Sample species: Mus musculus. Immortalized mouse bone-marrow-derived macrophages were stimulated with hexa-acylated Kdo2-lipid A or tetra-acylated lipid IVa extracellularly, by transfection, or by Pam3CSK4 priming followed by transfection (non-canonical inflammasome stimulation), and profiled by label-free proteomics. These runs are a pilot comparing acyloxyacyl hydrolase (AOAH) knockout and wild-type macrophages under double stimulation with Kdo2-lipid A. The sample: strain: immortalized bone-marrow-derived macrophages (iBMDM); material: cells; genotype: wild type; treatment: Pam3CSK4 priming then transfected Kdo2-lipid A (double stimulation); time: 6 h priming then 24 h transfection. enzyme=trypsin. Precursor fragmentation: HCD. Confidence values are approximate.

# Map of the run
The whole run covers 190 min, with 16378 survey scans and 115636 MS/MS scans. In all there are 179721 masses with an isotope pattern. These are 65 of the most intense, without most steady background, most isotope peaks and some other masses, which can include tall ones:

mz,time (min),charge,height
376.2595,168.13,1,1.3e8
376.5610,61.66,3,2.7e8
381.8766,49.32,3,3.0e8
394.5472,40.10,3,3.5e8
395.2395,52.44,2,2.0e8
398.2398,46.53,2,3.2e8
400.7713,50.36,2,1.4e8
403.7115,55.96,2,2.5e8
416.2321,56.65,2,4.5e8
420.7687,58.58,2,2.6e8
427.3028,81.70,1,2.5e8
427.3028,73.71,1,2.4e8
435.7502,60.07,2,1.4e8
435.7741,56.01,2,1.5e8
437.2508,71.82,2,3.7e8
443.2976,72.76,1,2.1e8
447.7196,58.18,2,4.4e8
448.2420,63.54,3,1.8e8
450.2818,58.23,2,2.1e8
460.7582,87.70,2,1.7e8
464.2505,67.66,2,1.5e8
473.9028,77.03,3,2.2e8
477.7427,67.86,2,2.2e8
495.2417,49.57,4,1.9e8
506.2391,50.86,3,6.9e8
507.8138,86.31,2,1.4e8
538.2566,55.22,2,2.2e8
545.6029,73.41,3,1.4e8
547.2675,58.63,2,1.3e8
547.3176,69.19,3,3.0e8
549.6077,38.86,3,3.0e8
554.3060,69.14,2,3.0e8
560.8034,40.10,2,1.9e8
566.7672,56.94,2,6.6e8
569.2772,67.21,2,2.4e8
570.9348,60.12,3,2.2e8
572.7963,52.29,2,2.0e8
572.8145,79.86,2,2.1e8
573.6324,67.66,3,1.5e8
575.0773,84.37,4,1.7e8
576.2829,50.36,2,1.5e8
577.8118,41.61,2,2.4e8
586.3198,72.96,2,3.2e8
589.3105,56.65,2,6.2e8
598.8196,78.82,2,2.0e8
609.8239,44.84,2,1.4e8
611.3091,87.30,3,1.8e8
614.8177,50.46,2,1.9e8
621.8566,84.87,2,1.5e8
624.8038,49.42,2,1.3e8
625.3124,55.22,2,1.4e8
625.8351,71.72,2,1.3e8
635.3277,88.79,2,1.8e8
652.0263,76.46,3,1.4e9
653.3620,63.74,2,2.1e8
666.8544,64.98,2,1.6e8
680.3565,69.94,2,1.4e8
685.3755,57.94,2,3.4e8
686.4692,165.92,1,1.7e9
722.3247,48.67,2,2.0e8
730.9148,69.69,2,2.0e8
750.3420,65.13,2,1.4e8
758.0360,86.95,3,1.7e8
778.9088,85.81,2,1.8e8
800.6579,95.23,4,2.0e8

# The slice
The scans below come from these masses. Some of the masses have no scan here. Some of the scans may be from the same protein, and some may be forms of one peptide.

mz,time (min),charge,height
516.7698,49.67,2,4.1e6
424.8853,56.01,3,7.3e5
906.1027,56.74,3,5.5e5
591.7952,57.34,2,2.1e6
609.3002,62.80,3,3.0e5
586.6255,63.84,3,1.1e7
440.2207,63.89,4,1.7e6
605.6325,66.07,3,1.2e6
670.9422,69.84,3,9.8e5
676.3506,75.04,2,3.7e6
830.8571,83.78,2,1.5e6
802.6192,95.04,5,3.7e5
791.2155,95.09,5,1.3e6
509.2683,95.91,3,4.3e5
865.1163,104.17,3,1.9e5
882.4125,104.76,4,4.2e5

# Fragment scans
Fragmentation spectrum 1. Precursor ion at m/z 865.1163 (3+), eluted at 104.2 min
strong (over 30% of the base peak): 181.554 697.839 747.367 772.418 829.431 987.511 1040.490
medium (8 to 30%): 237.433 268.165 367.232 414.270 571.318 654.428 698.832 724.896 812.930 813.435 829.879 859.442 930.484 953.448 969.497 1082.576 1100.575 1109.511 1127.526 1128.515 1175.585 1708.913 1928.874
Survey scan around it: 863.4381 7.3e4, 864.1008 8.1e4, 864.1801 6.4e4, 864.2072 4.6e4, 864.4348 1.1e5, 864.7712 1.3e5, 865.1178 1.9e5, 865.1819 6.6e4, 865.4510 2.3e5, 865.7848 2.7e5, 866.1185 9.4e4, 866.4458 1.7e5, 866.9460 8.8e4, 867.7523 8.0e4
Candidates: {"SPSTPQEEAISPLGVLGTGPSSSPLGK": 0.90}
From: FYVE, RhoGEF and PH domain-containing protein 3 (Fgd3, Q3TNB8)
Annotated peaks: y4+ at 414.270; y8+ at 772.418; y9+ at 829.431; y10+ at 930.484; y11+ at 987.511; y12+ at 1100.575; b10+ at 1040.490; b11+ at 1127.526; y6-NH3+ at 571.318; y11-H2O+ at 969.497; y12-H2O+ at 1082.576; y16-H2O++ at 724.896; b11-H2O+ at 1109.511; precursor-NH3+++ at 859.442; internal PLG at 268.165; internal PLGV at 367.232

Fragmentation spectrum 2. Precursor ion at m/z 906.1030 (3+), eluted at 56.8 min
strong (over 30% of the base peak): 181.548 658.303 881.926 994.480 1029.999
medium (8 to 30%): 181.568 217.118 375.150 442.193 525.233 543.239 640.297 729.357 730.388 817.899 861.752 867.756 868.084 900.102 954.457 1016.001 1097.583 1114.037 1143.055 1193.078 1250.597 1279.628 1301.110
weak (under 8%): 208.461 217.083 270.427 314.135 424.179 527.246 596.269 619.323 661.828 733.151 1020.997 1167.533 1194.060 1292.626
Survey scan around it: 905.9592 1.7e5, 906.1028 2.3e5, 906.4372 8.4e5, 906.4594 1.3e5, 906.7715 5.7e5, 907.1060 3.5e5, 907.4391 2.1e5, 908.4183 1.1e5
Candidates: {"ALGTAVHGDTAGDRPGASQPQAPAGTDTP": 0.90}
From: FYVE, RhoGEF and PH domain-containing protein 3 (Fgd3, Q3TNB8)
Annotated peaks: y2+ at 217.118; y7+ at 658.303; y10+ at 954.457; b11+ at 994.480; b14++ at 661.828; b18++ at 817.899; b19++ at 881.926; b22++ at 1029.999; b24++ at 1114.037; b26++ at 1193.078; b27++ at 1250.597; b28++ at 1301.110; y3-H2O+ at 314.135; y6-H2O+ at 543.239; y7-H2O+ at 640.297; b22-H2O++ at 1020.997; b28-NH3++ at 1292.626; precursor-H2O+++ at 900.102; internal DT at 217.083; internal GTDT at 375.150; internal PAGTD at 442.193

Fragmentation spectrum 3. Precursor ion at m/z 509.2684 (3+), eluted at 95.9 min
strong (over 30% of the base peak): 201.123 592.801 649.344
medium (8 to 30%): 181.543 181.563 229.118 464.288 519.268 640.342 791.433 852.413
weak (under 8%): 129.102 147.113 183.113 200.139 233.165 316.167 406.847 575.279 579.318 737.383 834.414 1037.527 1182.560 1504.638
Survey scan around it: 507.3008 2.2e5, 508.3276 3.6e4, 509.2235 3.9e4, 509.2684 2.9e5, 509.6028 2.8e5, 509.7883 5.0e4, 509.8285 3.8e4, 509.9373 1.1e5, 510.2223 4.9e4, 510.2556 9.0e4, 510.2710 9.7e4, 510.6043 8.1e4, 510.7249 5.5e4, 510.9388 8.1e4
Candidates: {"DLLFK[Carbamidomethyl]DSADGFLK": 0.75}
From: Serotransferrin (TF, Q29443, Bos taurus), a common contaminant, if the peptide is right
Annotated peaks: y1+ at 147.113; y4+ at 464.288; y5+ at 579.318; y7+ at 737.383; y8+ at 852.413; y9+ at 1037.527; y9++ at 519.268; y10++ at 592.801; y11++ at 649.344; b2+ at 229.118; y1-H2O+ at 129.102; y11-H2O++ at 640.342; a2+ at 201.123

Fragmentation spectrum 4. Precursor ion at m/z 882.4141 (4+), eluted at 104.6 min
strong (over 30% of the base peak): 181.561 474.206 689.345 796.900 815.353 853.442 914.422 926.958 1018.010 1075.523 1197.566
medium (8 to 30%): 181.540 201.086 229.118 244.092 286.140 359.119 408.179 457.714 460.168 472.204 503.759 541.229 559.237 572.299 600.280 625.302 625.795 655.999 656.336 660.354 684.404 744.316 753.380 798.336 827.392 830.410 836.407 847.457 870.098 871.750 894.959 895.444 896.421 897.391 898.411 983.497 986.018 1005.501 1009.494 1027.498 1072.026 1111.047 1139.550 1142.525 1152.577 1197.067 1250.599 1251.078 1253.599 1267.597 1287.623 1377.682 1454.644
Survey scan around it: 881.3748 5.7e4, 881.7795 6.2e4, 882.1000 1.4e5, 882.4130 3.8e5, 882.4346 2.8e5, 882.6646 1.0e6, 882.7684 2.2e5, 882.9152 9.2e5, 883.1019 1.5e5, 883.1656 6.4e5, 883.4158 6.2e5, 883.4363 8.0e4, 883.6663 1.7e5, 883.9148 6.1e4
Candidates: none found

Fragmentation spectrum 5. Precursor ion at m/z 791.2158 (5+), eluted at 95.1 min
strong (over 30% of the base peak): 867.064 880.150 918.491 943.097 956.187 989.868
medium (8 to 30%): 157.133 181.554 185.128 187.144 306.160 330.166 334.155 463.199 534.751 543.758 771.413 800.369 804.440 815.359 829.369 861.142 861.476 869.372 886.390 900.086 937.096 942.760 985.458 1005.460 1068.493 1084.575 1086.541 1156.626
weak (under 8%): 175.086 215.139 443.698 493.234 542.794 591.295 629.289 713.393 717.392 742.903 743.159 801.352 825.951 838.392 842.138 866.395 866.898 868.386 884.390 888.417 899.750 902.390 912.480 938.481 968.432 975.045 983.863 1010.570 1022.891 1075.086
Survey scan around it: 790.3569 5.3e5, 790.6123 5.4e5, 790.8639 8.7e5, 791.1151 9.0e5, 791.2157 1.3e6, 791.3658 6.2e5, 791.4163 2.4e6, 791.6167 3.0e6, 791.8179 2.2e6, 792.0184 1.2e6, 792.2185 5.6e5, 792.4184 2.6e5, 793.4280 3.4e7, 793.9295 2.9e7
Candidates: {"AISNNEADAVTLDGGLVYEAGLKPNNLKPVVAEFHGTK": 0.90}
From: Serotransferrin (TF, Q29443, Bos taurus), a common contaminant
Annotated peaks: y10+ at 1084.575; y10++ at 542.794; y15++ at 825.951; y18++ at 975.045; y19++ at 1010.570; y20++ at 1075.086; y21++ at 1156.626; y21+++ at 771.413; y22+++ at 804.440; y23+++ at 842.138; y24+++ at 861.142; y25+++ at 880.150; y26+++ at 918.491; y27+++ at 956.187; y28+++ at 989.868; y29+++ at 1022.891; b2+ at 185.128; b6+ at 629.289; b8+ at 815.359; b9+ at 886.390; b10+ at 985.458; b9-H2O+ at 868.386; b10-NH3+ at 968.432; b11-H2O+ at 1068.493; a2+ at 157.133; internal TL-CO at 187.144; internal TL at 215.139; internal TLD at 330.166; y24+++ M+1 at 861.476

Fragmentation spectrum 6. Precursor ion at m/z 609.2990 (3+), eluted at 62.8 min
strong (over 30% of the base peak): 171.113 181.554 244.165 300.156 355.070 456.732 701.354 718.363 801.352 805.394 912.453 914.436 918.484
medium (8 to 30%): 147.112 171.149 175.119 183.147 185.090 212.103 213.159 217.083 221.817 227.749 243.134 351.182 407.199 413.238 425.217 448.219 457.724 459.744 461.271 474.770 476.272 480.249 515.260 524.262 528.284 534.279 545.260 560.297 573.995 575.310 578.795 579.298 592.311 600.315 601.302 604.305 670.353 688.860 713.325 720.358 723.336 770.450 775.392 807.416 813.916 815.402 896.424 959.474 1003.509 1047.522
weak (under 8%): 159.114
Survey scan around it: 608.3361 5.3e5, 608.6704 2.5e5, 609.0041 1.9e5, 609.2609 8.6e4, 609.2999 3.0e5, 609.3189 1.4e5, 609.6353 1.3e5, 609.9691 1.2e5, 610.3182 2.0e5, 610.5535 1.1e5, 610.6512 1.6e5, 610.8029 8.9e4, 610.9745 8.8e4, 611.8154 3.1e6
Candidates: {"HSTVFDNLPNPE[Carbamidomethyl]DRK": 0.40, "HSTVFDNLPNPED[Carbamidomethyl]RK": 0.30}
The site of the modification is ambiguous.
From: Serotransferrin (TF, Q29443, Bos taurus), a common contaminant, if the peptide is right
Annotated peaks (first sequence): y1+ at 147.112; y4+ at 604.305; y5+ at 701.354; y5++ at 351.182; y6+ at 815.402; y7+ at 912.453; y7++ at 456.732; b4+ at 425.217; b7+ at 801.352; b8+ at 914.436; b8++ at 457.724; y7-NH3++ at 448.219; b4-H2O+ at 407.199; b8-H2O+ at 896.424

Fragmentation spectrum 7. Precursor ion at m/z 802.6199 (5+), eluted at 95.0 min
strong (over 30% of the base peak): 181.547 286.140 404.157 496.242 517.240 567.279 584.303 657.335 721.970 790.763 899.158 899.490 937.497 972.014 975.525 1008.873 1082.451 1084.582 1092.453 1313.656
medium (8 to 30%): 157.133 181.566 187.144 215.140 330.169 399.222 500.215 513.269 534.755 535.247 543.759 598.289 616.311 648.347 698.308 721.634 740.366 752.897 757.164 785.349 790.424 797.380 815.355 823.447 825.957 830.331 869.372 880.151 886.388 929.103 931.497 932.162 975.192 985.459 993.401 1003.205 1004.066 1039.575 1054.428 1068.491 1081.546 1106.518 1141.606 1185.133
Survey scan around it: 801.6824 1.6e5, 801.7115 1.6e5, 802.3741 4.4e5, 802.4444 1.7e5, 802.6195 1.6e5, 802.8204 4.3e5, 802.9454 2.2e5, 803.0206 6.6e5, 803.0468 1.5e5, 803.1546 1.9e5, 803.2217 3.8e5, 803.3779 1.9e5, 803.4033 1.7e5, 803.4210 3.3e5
Candidates: {"AISNNEADAVTLDGGLVYEAGLK[Carbamidomethyl]PNNLKPVVAEFHGTK": 0.20, "AISNNEADAVTLDGGLVYE[Carbamidomethyl]AGLKPNNLKPVVAEFHGTK": 0.10}
The site of the modification is ambiguous.
From: Serotransferrin (TF, Q29443, Bos taurus), a common contaminant, if the peptide is right
Annotated peaks (first sequence): y10+ at 1084.582; y15++ at 825.957; y21++ at 1185.133; y21+++ at 790.424; y22+++ at 823.447; y24+++ at 880.151; y25+++ at 899.158; y26+++ at 937.497; y27+++ at 975.192; y28+++ at 1008.873; b8+ at 815.355; b9+ at 886.388; b10+ at 985.459; b9-NH3+ at 869.372; b11-H2O+ at 1068.491; a2+ at 157.133; internal DAV at 286.140; internal VVAE at 399.222; y21+++ M+1 at 790.763; y25+++ M+1 at 899.490; y27+++ M+1 at 975.525

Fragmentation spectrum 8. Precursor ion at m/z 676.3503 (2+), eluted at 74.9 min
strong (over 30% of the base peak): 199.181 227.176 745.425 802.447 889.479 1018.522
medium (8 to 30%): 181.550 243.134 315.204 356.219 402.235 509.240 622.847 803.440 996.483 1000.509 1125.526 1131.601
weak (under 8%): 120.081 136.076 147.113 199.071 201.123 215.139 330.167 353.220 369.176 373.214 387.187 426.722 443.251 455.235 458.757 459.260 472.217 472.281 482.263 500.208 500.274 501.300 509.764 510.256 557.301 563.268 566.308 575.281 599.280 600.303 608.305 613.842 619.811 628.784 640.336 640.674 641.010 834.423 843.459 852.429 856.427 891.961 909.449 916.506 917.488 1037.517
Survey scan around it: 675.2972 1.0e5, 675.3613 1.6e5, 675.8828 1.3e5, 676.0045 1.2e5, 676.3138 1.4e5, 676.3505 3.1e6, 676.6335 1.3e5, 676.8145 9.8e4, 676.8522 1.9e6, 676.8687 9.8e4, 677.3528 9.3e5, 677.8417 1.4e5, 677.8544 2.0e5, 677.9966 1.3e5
Candidates: no reliable match

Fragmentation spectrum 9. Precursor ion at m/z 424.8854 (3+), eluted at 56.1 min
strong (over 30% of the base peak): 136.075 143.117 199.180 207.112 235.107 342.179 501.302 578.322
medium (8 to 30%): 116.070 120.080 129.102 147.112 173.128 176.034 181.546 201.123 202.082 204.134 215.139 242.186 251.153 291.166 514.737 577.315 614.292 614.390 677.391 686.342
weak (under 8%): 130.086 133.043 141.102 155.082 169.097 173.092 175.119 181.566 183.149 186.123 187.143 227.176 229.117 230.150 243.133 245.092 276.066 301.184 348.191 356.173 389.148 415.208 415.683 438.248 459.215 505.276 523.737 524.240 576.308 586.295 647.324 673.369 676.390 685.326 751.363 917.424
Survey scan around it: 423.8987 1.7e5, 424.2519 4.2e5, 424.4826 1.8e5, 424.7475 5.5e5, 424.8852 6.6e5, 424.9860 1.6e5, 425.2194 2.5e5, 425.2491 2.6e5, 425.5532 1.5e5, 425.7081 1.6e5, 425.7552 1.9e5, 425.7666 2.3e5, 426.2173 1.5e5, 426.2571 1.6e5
Candidates: {"LLEAC[Carbamidomethyl]TFHK[Carbamidomethyl]P": 0.35}
From: Serotransferrin (TF, Q29443, Bos taurus), a common contaminant, if the peptide is right
Annotated peaks: y1+ at 116.070; y2+ at 301.184; y3+ at 438.248; y7+ at 917.424; y7++ at 459.215; y8++ at 523.737; b2+ at 227.176; y8-H2O++ at 514.737; a2+ at 199.180; imm F at 120.080; imm C(cam) at 133.043; y8++ M+1 at 524.240

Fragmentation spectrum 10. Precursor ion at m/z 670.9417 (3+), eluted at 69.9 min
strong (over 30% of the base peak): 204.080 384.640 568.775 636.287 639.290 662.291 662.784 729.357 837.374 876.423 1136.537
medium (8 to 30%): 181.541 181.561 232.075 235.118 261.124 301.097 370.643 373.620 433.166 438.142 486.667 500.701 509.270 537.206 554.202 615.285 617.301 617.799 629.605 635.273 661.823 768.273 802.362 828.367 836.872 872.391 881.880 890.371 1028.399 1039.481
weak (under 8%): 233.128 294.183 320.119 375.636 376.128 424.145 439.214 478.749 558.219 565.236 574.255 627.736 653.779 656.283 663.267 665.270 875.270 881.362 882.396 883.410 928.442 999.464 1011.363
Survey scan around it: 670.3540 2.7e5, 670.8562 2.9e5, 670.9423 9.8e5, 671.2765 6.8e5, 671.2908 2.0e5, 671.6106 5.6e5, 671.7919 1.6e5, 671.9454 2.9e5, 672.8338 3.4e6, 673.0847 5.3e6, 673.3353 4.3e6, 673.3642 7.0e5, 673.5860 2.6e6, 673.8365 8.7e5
Candidates: {"C[Carbamidomethyl]AC[Carbamidomethyl]SNH[Oxidation]EPYFGYSGAFK": 0.70}
From: Serotransferrin (TF, Q29443, Bos taurus), a common contaminant, if the peptide is right
Annotated peaks: y2+ at 294.183; y5+ at 509.270; y7+ at 729.357; y8+ at 876.423; y9+ at 1039.481; y10+ at 1136.537; y10++ at 568.775; y15++ at 890.371; b2+ at 232.075; b6++ at 373.620; b7+ at 875.270; b7++ at 438.142; b8++ at 486.667; y15-H2O++ at 881.362; a2+ at 204.080; precursor-NH3+++ at 665.270

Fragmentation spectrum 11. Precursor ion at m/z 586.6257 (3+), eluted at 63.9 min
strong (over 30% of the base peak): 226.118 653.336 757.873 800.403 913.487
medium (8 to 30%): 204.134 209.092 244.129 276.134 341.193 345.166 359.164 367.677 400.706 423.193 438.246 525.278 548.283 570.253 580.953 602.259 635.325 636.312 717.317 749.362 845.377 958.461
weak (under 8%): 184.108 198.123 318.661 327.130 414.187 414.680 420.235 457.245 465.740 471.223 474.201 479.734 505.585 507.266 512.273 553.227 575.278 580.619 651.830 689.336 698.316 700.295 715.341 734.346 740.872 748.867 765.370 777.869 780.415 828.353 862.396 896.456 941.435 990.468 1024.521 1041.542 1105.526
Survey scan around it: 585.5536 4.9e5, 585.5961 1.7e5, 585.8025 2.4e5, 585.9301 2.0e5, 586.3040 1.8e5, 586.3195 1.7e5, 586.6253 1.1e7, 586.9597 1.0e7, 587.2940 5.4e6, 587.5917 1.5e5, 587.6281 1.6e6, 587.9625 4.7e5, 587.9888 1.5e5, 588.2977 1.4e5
Candidates: {"DKPDNFQLFQSPHGK": 0.99}
From: Serotransferrin (TF, Q29443, Bos taurus), a common contaminant
Annotated peaks: y2+ at 204.134; y3+ at 341.193; y4+ at 438.246; y5+ at 525.278; y6+ at 653.336; y7+ at 800.403; y7++ at 400.706; y8+ at 913.487; y8++ at 457.245; y9+ at 1041.542; y11++ at 651.830; y13++ at 757.873; y13+++ at 505.585; y14+++ at 548.283; b2+ at 244.129; b5+ at 570.253; b6+ at 717.317; b6++ at 359.164; b7+ at 845.377; b7++ at 423.193; b8+ at 958.461; b8++ at 479.734; b9+ at 1105.526; b13++ at 777.869; y4-H2O+ at 420.235; y5-H2O+ at 507.266; y6-H2O+ at 635.325; y6-NH3+ at 636.312; y6-NH3++ at 318.661; y8-NH3+ at 896.456; y9-NH3+ at 1024.521; y9-H2O++ at 512.273; y13-H2O++ at 748.867; y13-NH3++ at 749.362; b2-H2O+ at 226.118; b5-NH3+ at 553.227; b6-NH3+ at 700.295; b7-NH3+ at 828.353; b7-H2O++ at 414.187; b7-NH3++ at 414.680; b8-NH3+ at 941.435; b8-NH3++ at 471.223; precursor-H2O+++ at 580.619; precursor-NH3+++ at 580.953; internal FQ at 276.134; internal PDN at 327.130; internal PDNF at 474.201; internal PDNFQ at 602.259; internal PDNFQL at 715.341

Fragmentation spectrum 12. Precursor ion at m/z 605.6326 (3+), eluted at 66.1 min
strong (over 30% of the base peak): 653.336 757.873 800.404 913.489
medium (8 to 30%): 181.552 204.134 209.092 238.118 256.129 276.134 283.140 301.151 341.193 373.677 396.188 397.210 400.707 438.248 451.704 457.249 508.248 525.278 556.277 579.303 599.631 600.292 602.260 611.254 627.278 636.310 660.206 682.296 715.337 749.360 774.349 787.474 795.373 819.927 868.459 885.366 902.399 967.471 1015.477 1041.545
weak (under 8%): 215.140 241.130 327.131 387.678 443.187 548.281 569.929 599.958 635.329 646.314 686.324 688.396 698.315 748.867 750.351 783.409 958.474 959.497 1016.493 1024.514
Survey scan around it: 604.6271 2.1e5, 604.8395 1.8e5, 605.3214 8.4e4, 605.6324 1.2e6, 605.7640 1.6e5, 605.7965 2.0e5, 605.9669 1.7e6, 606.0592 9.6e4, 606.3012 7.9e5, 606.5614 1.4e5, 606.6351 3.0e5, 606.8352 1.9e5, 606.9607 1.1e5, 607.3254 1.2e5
Candidates: {"DK[Carbamidomethyl]PDNFQLFQSPHGK": 0.35, "[Carbamidomethyl]-DKPDNFQLFQSPHGK": 0.25, "D[Carbamidomethyl]KPDNFQLFQSPHGK": 0.15}
The site of the modification is ambiguous.
From: Serotransferrin (TF, Q29443, Bos taurus), a common contaminant, if the peptide is right
Annotated peaks (first sequence): y2+ at 204.134; y3+ at 341.193; y4+ at 438.248; y5+ at 525.278; y6+ at 653.336; y7+ at 800.404; y7++ at 400.707; y8+ at 913.489; y8++ at 457.249; y9+ at 1041.545; y13++ at 757.873; b2+ at 301.151; b5+ at 627.278; b6+ at 774.349; b6++ at 387.678; b7+ at 902.399; b7++ at 451.704; b8+ at 1015.477; b8++ at 508.248; y6-H2O+ at 635.329; y6-NH3+ at 636.310; y9-NH3+ at 1024.514; y13-H2O++ at 748.867; y13-NH3++ at 749.360; b2-H2O+ at 283.140; b7-NH3+ at 885.366; b7-NH3++ at 443.187; precursor-H2O+++ at 599.631; precursor-NH3+++ at 599.958; internal FQ at 276.134; internal PDN at 327.131; internal PDNFQ at 602.260; internal PDNFQL at 715.337

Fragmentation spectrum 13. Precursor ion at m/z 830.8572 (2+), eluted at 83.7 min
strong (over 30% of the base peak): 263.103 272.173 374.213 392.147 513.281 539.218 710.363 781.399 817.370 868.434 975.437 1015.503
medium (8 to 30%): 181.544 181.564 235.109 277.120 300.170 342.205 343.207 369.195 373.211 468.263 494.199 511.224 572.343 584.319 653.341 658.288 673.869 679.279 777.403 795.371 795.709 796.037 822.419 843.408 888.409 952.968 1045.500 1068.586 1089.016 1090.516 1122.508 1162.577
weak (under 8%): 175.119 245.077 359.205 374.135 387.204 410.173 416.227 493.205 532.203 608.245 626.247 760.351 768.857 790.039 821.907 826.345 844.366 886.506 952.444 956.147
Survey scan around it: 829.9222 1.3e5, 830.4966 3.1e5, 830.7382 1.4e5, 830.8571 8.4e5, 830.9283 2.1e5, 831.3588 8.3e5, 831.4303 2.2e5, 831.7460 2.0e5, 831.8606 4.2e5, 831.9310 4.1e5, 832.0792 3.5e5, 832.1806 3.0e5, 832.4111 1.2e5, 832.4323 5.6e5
Candidates: none found

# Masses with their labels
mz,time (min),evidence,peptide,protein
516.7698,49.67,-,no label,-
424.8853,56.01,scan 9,LLEAC[Carbamidomethyl]TFHK[Carbamidomethyl]P (only a guess),"TF of Bos taurus, a contaminant, if the peptide is right"
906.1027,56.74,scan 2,ALGTAVHGDTAGDRPGASQPQAPAGTDTP,Fgd3
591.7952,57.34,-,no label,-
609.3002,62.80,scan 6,HSTVFDNLPNPE[Carbamidomethyl]DRK (only a guess),"TF of Bos taurus, a contaminant, if the peptide is right"
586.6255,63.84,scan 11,DKPDNFQLFQSPHGK,"TF of Bos taurus, a contaminant"
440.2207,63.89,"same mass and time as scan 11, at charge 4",DKPDNFQLFQSPHGK,"TF of Bos taurus, a contaminant"
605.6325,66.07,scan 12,DK[Carbamidomethyl]PDNFQLFQSPHGK (only a guess),"TF of Bos taurus, a contaminant, if the peptide is right"
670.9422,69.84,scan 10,C[Carbamidomethyl]AC[Carbamidomethyl]SNH[Oxidation]EPYFGYSGAFK (uncertain),"TF of Bos taurus, a contaminant, if the peptide is right"
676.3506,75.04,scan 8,no label,-
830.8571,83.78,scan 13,no label,-
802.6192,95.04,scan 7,AISNNEADAVTLDGGLVYEAGLK[Carbamidomethyl]PNNLKPVVAEFHGTK (only a guess),"TF of Bos taurus, a contaminant, if the peptide is right"
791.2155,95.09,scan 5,AISNNEADAVTLDGGLVYEAGLKPNNLKPVVAEFHGTK,"TF of Bos taurus, a contaminant"
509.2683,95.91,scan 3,DLLFK[Carbamidomethyl]DSADGFLK (uncertain),"TF of Bos taurus, a contaminant, if the peptide is right"
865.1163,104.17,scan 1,SPSTPQEEAISPLGVLGTGPSSSPLGK,Fgd3
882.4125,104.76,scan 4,no label,-

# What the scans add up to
- Scans 1 and 2: 2 peptides of FYVE, RhoGEF and PH domain-containing protein 3 (Fgd3, Q3TNB8). These scans cover residues 6-32 and 705-733 of its 733 residues.
- Scans 5 and 11: 2 peptides of Serotransferrin (TF, Q29443, Bos taurus), a common contaminant. These scans cover residues 69-106 and 300-314 of its 704 residues. Scans 3, 6, 7, 9, 10 and 12 may belong here too.